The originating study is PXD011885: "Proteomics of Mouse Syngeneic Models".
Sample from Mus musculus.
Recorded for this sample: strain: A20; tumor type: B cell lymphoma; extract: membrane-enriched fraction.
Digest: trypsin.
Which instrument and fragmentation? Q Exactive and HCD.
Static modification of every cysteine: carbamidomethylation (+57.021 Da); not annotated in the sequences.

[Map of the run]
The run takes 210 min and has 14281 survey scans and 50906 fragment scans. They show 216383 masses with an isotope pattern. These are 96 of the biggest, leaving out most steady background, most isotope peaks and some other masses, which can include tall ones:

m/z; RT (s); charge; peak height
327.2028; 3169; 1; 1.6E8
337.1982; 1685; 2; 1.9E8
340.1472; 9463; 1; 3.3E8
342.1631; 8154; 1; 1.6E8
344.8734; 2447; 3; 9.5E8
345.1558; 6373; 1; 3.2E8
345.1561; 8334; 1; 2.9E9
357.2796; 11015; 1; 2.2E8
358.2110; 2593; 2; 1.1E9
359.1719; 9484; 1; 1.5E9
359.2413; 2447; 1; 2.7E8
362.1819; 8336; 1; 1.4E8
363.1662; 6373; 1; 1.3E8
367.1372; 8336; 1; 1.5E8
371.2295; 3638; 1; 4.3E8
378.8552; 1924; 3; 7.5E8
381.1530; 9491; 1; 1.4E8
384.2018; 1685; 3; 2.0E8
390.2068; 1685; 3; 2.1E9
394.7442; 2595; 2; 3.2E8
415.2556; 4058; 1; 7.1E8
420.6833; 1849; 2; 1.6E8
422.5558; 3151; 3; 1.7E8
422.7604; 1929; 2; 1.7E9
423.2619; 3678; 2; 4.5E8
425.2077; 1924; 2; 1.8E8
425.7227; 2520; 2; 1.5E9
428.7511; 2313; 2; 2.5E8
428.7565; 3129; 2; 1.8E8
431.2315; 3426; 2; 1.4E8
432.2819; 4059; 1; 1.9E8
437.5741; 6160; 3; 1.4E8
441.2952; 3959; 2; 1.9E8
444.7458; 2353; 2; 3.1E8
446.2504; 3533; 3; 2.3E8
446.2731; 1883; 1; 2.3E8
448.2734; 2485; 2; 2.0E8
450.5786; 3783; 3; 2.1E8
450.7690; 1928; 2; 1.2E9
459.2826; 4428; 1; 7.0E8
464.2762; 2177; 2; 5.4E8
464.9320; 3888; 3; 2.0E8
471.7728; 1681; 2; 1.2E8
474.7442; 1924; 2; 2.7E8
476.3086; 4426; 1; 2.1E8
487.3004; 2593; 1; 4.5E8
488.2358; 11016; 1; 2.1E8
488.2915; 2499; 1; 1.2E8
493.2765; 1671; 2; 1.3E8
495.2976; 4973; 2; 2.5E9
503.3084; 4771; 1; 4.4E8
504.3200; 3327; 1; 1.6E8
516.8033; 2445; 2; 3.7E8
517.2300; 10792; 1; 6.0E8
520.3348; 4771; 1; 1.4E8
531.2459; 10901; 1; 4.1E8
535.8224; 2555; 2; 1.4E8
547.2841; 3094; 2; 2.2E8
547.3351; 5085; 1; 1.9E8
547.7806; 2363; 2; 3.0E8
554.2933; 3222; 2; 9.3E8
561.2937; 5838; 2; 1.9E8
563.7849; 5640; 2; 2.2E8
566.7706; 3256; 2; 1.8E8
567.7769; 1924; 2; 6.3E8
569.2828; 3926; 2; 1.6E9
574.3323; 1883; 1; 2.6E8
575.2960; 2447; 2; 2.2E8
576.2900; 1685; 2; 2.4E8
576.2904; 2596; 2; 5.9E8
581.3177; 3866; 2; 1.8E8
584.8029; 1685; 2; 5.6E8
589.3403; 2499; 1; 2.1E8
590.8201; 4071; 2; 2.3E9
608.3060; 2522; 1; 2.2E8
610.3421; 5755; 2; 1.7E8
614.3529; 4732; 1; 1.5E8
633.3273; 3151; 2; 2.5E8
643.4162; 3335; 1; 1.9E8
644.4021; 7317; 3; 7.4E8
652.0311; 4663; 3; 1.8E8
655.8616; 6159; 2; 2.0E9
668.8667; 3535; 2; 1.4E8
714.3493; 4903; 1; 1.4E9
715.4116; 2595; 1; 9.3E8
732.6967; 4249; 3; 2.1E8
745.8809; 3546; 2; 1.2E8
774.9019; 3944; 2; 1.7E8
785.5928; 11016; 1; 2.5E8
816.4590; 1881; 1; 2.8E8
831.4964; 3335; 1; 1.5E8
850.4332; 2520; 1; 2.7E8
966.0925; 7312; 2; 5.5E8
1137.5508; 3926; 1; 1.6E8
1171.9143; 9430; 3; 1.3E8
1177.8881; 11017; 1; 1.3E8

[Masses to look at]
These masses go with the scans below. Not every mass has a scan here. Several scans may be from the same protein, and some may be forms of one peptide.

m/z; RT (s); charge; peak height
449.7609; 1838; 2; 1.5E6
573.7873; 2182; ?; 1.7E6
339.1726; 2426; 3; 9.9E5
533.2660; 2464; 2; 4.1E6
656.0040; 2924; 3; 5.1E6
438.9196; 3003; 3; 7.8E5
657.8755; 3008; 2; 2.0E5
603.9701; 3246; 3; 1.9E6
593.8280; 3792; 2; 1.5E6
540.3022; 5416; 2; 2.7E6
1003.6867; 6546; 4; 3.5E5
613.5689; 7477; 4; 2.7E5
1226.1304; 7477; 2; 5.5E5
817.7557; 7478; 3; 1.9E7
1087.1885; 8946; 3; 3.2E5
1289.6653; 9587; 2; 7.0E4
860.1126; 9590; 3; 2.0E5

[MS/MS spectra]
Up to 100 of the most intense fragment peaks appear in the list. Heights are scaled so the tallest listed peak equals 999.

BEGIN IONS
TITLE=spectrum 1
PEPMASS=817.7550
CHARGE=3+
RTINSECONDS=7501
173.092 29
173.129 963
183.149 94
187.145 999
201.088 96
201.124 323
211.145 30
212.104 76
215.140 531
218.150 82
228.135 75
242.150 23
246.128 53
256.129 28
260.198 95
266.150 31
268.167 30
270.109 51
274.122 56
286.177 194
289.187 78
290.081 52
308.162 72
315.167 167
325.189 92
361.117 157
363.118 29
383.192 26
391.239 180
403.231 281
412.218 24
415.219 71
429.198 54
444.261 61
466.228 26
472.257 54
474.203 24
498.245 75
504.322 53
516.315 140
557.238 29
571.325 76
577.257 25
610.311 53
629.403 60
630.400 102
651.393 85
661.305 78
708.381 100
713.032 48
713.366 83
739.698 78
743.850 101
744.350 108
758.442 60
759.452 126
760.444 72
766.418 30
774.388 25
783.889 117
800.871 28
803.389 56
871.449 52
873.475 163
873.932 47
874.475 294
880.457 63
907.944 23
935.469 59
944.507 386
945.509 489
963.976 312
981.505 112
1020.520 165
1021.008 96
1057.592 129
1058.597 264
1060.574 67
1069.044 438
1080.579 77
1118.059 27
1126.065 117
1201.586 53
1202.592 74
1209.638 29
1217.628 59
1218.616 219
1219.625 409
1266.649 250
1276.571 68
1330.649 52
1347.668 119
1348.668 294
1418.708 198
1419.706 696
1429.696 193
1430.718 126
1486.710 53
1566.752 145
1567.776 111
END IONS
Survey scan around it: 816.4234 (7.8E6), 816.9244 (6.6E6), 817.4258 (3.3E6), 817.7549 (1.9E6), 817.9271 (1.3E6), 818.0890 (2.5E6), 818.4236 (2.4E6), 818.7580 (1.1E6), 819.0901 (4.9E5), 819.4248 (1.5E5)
ID: SINPLGGFVHYGEVTNDFIMLK (almost certain, 99%)
From: Large ribosomal subunit protein uL3 (Rpl3, P27659)
Annotated peaks:
173.129 → a2
201.124 → b2
228.135 → internal LGG
260.198 → y2
268.167 → internal PLG
315.167 → b3
325.189 → internal INP
391.239 → y3
412.218 → b4
472.257 → internal PLGGF
504.322 → y4
571.325 → internal PLGGFV
651.393 → y5
713.032 → y19^3
713.366 → y19^3 isotope
766.418 → y6
783.889 → y13^2
880.457 → y7
935.469 → y16^2
963.976 → y17^2
981.505 → y8
1020.520 → y18^2
1069.044 → y19^2
1080.579 → y9
1126.065 → y20^2
1209.638 → y10
1266.649 → y11
1429.696 → y12
1566.752 → y13
Likely co-fragmented peptide: TIAECLADELINAAK (2+), giving b2 215.140, y2 218.150, b3 286.177, y3 289.187, y4 403.231, b4 415.219, y5 516.315, y6 629.403, y7 758.442, y8 873.475, y9 944.507, y10 1057.592, y11 1217.628

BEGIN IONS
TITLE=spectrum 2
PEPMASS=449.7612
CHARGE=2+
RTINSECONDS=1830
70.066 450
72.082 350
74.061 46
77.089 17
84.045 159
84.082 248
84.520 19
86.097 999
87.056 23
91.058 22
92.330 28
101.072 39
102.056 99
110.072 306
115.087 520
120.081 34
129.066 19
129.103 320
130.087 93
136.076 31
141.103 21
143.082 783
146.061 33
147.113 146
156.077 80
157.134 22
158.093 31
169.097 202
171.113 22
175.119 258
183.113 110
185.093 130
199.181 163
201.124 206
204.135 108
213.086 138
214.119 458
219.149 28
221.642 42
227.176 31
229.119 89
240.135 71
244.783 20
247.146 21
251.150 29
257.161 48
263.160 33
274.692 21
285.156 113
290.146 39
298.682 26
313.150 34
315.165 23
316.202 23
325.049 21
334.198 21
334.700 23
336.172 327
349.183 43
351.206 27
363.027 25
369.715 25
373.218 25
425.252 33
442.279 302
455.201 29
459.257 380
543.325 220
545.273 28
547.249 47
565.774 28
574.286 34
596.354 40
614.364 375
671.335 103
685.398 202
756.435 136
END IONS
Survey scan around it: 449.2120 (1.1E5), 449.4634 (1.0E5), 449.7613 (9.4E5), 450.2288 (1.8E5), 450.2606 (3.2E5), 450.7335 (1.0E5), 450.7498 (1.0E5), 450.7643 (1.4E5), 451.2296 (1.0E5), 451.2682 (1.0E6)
ID: AAAAATPAVR (almost certain, 99%)
From: Polyadenylate-binding protein 1 (Pabpc1, P29341)
Annotated peaks:
70.066 → immonium P
72.082 → immonium V
74.061 → immonium T
115.087 → a2
141.103 → internal PA-CO
143.082 → b2
158.093 → y1-NH3
169.097 → internal PA
171.113 → internal AV
175.119 → y1
214.119 → b3
257.161 → y2-NH3
263.160 → y5-H2O^2
285.156 → b4
298.682 → y6-H2O^2
315.165 → internal AAAT
334.198 → y7-H2O^2
369.715 → y8-H2O^2
425.252 → y4-NH3
442.279 → y4
543.325 → y5
596.354 → y6-H2O
614.364 → y6
685.398 → y7
756.435 → y8

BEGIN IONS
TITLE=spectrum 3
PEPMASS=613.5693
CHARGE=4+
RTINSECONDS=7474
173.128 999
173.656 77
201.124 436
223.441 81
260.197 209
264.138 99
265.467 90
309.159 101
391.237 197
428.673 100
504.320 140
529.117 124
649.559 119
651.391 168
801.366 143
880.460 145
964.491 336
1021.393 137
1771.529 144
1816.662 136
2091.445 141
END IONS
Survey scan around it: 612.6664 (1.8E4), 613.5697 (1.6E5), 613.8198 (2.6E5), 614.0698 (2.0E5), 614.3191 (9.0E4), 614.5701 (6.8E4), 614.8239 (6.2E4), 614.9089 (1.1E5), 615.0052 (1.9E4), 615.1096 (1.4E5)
The same neutral mass as scan 1, in a different charge state and at about the same time. Recurring here: scan 1's b2, y2, y3, y4, y5 and y7.
ID: SINPLGGFVHYGEVTNDFIMLK (highly likely, 90%)
From: Large ribosomal subunit protein uL3 (Rpl3, P27659)
Annotated peaks:
173.128 → a2
201.124 → b2
260.197 → y2
391.237 → y3
504.320 → y4
651.391 → y5
880.460 → y7

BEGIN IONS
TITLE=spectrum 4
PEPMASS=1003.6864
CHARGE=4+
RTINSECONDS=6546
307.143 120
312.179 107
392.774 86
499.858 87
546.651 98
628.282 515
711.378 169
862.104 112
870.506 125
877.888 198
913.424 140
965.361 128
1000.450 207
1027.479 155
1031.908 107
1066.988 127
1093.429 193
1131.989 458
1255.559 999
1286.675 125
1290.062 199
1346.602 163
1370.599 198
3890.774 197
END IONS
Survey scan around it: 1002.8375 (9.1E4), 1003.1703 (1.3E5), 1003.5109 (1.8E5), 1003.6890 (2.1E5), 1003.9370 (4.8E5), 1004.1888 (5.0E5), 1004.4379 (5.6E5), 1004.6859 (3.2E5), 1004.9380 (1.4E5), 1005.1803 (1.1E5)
ID: GTMCMQQQQPMLSTQDFNMAAEIDPMNSDVYHHR (highly likely, 90%)
From: Mitochondrial import receptor subunit TOM70 (Tomm70, Q9CZW5)
Annotated peaks:
312.179 → y2
628.282 → y10^2
711.378 → y5
877.888 → y15^2
913.424 → y7
965.361 → b8
1000.450 → y17^2
1027.479 → y8
1093.429 → b9
1255.559 → y10
1370.599 → y11

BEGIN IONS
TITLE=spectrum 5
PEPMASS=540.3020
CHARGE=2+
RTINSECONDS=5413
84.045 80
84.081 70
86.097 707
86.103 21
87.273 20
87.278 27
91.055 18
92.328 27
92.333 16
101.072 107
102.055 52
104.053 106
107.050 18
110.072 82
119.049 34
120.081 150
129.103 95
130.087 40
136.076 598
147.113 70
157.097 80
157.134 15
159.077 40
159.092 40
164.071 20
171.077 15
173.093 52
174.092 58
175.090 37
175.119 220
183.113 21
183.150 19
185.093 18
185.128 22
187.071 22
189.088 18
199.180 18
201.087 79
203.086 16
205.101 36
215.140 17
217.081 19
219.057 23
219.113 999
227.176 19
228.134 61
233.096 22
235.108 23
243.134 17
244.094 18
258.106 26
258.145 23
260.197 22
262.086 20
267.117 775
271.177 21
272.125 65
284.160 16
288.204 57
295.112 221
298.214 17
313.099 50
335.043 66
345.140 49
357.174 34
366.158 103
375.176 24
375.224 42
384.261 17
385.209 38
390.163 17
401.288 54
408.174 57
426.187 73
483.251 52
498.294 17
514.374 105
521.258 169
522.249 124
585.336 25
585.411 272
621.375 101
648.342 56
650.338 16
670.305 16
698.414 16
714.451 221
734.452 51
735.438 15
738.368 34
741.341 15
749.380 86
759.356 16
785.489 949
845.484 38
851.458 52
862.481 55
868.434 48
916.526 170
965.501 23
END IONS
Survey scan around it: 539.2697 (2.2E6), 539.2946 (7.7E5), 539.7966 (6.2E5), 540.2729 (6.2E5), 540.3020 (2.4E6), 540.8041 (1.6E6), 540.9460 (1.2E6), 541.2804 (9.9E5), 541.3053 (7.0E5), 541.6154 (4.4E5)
ID: YMAEALLLR (almost certain, 99%)
From: Mitochondrial import receptor subunit TOM70 (Tomm70, Q9CZW5)
Annotated peaks:
84.045 → immonium E-H2O
86.097 → immonium L/I
102.055 → immonium E
104.053 → immonium M
136.076 → immonium Y
157.134 → internal AL-CO
173.093 → internal AE-CO
175.090 → internal MA-CO
175.119 → y1
185.128 → internal AL
199.180 → internal LL-CO
201.087 → internal AE
203.086 → internal MA
227.176 → internal LL
267.117 → a2
271.177 → y2-NH3
272.125 → internal AEA
288.204 → y2
295.112 → b2
298.214 → internal ALL
384.261 → y3-NH3
385.209 → internal AEAL
401.288 → y3
514.374 → y4
585.411 → y5
714.451 → y6
785.489 → y7
916.526 → y8

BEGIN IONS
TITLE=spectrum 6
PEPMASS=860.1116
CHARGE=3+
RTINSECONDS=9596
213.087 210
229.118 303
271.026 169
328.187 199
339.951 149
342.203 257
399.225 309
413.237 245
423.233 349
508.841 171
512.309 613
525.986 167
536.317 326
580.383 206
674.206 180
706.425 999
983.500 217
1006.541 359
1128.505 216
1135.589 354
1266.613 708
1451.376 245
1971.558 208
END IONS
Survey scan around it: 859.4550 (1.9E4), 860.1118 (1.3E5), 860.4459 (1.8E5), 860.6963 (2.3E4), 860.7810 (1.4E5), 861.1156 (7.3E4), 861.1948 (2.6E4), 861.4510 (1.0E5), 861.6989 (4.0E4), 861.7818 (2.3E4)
ID: LDLVAIPDFEAGAMENWGLLTFR (highly likely, 90%)
From: Leucyl-cystinyl aminopeptidase (Lnpep, Q8C129)
Annotated peaks:
213.087 → internal PD
229.118 → b2
328.187 → internal DLV
342.203 → b3
399.225 → internal DLVA
423.233 → y3
512.309 → b5
536.317 → y4
706.425 → y6
1006.541 → y8
1135.589 → y9
1266.613 → y10

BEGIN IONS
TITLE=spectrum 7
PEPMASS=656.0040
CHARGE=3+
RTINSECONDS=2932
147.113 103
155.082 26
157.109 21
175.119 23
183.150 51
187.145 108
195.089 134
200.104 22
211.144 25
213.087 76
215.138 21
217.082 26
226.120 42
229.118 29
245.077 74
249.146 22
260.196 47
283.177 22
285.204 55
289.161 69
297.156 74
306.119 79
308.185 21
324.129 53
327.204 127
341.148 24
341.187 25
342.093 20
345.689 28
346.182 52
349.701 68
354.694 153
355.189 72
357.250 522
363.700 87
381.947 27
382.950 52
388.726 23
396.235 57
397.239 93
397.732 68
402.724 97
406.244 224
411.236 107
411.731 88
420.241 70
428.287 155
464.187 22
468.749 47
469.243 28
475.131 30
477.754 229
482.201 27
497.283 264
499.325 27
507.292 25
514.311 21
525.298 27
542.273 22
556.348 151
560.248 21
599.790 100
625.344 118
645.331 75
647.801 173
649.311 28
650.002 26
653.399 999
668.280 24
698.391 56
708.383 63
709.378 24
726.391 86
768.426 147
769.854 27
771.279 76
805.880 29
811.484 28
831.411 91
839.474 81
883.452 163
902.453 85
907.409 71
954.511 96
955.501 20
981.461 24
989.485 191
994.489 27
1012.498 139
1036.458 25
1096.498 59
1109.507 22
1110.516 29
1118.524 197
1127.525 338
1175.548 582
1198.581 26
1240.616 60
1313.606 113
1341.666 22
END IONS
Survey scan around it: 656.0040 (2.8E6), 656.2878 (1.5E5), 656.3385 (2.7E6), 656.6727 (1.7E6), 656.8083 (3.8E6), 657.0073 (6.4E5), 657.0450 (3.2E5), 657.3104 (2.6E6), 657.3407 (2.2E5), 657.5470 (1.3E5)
ID: RKPDQTLDEDDPGAAPLK (almost certain, 99%)
From: Basigin (Bsg, P18572)
Annotated peaks:
147.113 → y1
155.082 → internal PG
183.150 → internal PL-CO
187.145 → internal TL-CO
200.104 → internal GAA
211.144 → internal PL
213.087 → internal PD
215.138 → internal TL
217.082 → internal DE-CO
226.120 → internal PGA
229.118 → internal LD
245.077 → internal DE
249.146 → b4^2
260.196 → y2
285.204 → b2
297.156 → internal PGAA
327.204 → y7^2
341.148 → internal PDQ
354.694 → b6-H2O^2
355.189 → b6-NH3^2
357.250 → y3
363.700 → b6^2
411.236 → b7-H2O^2
411.731 → b7-NH3^2
420.241 → b7^2
428.287 → y4
468.749 → b8-H2O^2
469.243 → b8-NH3^2
475.131 → internal DEDD
477.754 → b8^2
497.283 → b4
499.325 → y5
507.292 → internal PGAAPL
542.273 → b9^2
556.348 → y6
599.790 → b10^2
625.344 → b5
650.002 → precursor-H2O^3
653.399 → y7
698.391 → a6
708.383 → b6-H2O
726.391 → b6
768.426 → y8
769.854 → b14^2
811.484 → a7
839.474 → b7
883.452 → y9
954.511 → b8
994.489 → y10-H2O
1012.498 → y10
1109.507 → y11-H2O
1110.516 → y11-H2O isotope
1127.525 → y11
1198.581 → b10
1240.616 → y12
1313.606 → b11
1341.666 → y13

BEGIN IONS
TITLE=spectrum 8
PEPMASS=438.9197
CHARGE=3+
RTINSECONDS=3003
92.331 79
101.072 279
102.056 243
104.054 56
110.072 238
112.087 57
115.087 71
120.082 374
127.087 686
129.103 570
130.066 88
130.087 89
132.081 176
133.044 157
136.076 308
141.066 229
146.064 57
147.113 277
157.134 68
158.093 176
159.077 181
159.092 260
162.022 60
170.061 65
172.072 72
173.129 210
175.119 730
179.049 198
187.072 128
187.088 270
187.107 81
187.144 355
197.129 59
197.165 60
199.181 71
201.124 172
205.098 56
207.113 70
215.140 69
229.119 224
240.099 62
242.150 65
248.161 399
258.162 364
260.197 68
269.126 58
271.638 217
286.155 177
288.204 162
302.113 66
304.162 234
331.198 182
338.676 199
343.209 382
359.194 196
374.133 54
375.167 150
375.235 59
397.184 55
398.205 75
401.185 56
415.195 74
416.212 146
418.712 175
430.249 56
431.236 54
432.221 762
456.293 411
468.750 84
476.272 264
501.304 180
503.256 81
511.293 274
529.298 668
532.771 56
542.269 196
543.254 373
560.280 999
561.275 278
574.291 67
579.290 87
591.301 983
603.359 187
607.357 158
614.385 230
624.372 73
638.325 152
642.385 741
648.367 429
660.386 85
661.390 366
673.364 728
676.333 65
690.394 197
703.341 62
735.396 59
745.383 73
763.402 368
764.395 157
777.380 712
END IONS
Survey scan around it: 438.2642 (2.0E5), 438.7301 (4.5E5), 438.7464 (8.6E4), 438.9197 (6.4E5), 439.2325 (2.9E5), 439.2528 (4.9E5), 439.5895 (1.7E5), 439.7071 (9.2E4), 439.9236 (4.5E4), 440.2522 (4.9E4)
ID: KGTELLLQQER (almost certain, 99%)
From: Leucyl-cystinyl aminopeptidase (Lnpep, Q8C129)
Annotated peaks:
101.072 → immonium Q
102.056 → immonium E
112.087 → immonium R-NH3
158.093 → y1-NH3
175.119 → y1
271.638 → y4-H2O^2
286.155 → y2-H2O
304.162 → y2
398.205 → b4-H2O
415.195 → y3-NH3
416.212 → b4
432.221 → y3
501.304 → a5
511.293 → b5-H2O
529.298 → b5
542.269 → y4-H2O
543.254 → y4-NH3
560.280 → y4
614.385 → a6
624.372 → b6-H2O
642.385 → b6
673.364 → y5

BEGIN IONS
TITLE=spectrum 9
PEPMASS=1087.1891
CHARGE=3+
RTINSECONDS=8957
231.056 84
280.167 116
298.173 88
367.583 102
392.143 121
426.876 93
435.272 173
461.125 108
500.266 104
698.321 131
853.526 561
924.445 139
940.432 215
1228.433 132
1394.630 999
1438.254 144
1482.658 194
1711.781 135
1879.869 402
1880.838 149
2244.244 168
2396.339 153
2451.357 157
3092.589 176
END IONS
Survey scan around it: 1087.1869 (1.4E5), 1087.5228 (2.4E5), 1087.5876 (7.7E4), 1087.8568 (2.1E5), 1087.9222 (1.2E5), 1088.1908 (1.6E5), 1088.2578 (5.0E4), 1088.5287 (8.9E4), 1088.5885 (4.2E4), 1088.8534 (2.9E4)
ID: EFDYVINDLTAVPISTSPEEDSTWDFLR (about even, 60%)
From: Spermine synthase (Sms, P97355), if the peptide is right
Annotated peaks:
298.173 → internal PIS
392.143 → b3
435.272 → y3
924.445 → y7
940.432 → y16^2
1394.630 → y11
1879.869 → y16

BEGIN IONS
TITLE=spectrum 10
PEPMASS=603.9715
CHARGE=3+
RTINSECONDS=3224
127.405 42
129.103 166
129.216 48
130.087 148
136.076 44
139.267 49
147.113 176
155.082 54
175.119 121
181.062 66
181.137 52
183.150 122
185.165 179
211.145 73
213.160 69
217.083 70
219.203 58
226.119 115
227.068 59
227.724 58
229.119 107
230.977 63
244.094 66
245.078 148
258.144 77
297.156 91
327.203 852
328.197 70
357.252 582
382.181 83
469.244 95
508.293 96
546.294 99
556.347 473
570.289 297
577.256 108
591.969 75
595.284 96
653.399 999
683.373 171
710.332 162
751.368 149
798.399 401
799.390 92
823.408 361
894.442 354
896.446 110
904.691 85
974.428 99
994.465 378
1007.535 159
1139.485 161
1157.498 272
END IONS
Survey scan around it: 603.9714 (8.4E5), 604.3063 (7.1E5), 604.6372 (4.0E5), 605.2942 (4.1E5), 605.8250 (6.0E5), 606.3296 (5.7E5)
Compared with scan 7, this peptide measures about 156.10 Da lighter. Recurring here: scan 7's y1, y3, y6, y7 and y7^2. Shifted by that mass: scan 7's b5 to 469.244 (b4 here), b6 to 570.289 (b5 here), b7 to 683.373 (b6 here), b8 to 798.399 (b7 here), b11 to 1157.498 (b10 here).
ID: KPDQTLDEDDPGAAPLK (almost certain, 99%)
From: Basigin (Bsg, P18572)
Annotated peaks:
129.103 → y1-H2O
130.087 → y1-NH3
147.113 → y1
155.082 → internal PG
183.150 → internal PL-CO
211.145 → internal PL
217.083 → internal DE-CO
226.119 → b4-H2O^2
227.068 → internal DE-H2O
229.119 → internal LD
244.094 → internal DQ
245.078 → internal DE
297.156 → internal PGAA
327.203 → y7^2
357.252 → y3
469.244 → b4
556.347 → y6
570.289 → b5
653.399 → y7
683.373 → b6
798.399 → b7
1139.485 → b10-H2O
1157.498 → b10

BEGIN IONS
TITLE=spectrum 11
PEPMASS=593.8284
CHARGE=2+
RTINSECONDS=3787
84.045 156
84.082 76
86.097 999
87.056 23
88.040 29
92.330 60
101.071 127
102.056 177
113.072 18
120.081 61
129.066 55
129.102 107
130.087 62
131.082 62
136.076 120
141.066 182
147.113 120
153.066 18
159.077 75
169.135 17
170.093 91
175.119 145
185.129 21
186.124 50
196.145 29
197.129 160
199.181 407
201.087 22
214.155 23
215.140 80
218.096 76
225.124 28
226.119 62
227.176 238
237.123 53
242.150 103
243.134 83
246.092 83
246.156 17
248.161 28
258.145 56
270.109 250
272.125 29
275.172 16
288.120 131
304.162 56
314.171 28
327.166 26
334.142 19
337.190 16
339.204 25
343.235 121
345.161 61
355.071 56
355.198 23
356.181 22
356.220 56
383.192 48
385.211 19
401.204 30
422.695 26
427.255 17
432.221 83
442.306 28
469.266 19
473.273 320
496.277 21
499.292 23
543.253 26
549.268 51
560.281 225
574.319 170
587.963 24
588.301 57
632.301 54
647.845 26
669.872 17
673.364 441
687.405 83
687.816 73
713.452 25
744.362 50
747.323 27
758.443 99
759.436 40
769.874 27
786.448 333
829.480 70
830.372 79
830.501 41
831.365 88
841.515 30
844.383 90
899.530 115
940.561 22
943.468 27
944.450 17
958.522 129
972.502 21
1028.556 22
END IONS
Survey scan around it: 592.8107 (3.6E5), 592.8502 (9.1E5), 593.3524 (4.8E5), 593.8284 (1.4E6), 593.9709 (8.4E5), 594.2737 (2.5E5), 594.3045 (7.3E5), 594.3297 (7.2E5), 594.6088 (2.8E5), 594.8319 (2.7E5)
Against scan 8, this peptide measures about 128.10 Da lighter. Shared peaks include that scan's y1, y2, y3, y4 and y5. Moved by the same mass: scan 8's b4 to 288.120 (b3 here), b5 to 401.204 (b4 here).
ID: GTELLLQQER (almost certain, 99%)
From: Leucyl-cystinyl aminopeptidase (Lnpep, Q8C129)
Annotated peaks:
84.045 → immonium E-H2O
86.097 → immonium L/I
101.071 → immonium Q
102.056 → immonium E
131.082 → a2
141.066 → b2-H2O
159.077 → b2
175.119 → y1
270.109 → b3-H2O
288.120 → b3
304.162 → y2
356.220 → internal ELL
383.192 → b4-H2O
385.211 → y6-NH3^2
401.204 → b4
432.221 → y3
496.277 → b5-H2O
543.253 → y4-NH3
560.281 → y4
673.364 → y5
786.448 → y6
899.530 → y7

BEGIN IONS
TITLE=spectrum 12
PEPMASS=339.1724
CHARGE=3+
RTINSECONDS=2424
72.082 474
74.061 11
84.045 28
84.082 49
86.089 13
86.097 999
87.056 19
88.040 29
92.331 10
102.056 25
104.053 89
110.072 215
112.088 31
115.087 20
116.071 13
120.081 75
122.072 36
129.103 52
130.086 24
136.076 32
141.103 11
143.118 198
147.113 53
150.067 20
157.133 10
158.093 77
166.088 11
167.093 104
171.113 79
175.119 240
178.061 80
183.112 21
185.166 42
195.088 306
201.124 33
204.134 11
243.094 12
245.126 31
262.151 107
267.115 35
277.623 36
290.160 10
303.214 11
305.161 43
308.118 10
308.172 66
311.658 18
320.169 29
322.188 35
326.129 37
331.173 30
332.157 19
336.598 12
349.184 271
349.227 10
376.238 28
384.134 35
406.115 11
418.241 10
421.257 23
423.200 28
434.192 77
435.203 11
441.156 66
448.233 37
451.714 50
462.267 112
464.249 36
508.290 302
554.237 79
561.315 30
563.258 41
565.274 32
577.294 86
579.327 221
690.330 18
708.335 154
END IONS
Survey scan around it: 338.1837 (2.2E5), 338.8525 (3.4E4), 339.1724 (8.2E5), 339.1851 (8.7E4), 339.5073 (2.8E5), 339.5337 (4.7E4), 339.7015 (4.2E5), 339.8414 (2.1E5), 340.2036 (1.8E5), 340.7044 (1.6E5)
ID: LGHMDLSSR (almost certain, 99%)
From: Leucyl-cystinyl aminopeptidase (Lnpep, Q8C129)
Annotated peaks:
86.097 → immonium L/I
88.040 → immonium D
104.053 → immonium M
110.072 → immonium H
112.088 → immonium R-NH3
143.118 → a2
158.093 → y1-NH3
166.088 → y3-H2O^2
167.093 → internal GH-CO
171.113 → b2
175.119 → y1
183.112 → internal LS-H2O
195.088 → internal GH
201.124 → internal LS
245.126 → y2-NH3
262.151 → y2
277.623 → b5^2
290.160 → b3-H2O
308.172 → b3
326.129 → internal GHM
331.173 → y3-H2O
332.157 → y3-NH3
349.184 → y3
384.134 → internal HMD
423.200 → y7^2
441.156 → internal GHMD
451.714 → y8^2
462.267 → y4
554.237 → b5
577.294 → y5
690.330 → y6-H2O
708.335 → y6

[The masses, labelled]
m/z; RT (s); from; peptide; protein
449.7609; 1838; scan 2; AAAAATPAVR; Pabpc1
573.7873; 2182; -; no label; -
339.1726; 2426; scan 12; LGHMDLSSR; Lnpep
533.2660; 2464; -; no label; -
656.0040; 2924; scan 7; RKPDQTLDEDDPGAAPLK; Bsg
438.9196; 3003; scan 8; KGTELLLQQER; Lnpep
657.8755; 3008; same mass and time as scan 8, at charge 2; KGTELLLQQER; Lnpep
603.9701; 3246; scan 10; KPDQTLDEDDPGAAPLK; Bsg
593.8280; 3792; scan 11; GTELLLQQER; Lnpep
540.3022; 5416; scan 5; YMAEALLLR; Tomm70
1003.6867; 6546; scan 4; GTMCMQQQQPMLSTQDFNMAAEIDPMNSDVYHHR; Tomm70
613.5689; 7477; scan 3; SINPLGGFVHYGEVTNDFIMLK; Rpl3
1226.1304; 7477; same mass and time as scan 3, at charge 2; SINPLGGFVHYGEVTNDFIMLK; Rpl3
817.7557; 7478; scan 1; SINPLGGFVHYGEVTNDFIMLK; Rpl3
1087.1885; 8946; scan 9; EFDYVINDLTAVPISTSPEEDSTWDFLR (uncertain); Sms, if the peptide is right
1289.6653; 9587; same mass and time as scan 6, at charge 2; LDLVAIPDFEAGAMENWGLLTFR; Lnpep
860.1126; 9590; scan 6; LDLVAIPDFEAGAMENWGLLTFR; Lnpep

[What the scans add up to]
- Scans 4 and 5: 2 peptides of Mitochondrial import receptor subunit TOM70 (Tomm70, Q9CZW5). These scans cover residues 330-338 and 377-410 of its 611 residues.
- Scans 6, 8, 11 and 12: 4 peptides of Leucyl-cystinyl aminopeptidase (Lnpep, Q8C129). These scans cover residues 417-439, 624-634 and 782-790 of its 1025 residues.
- Scans 7 and 10: 2 peptides of Basigin (Bsg, P18572). These scans cover residues 353-370 of its 389 residues.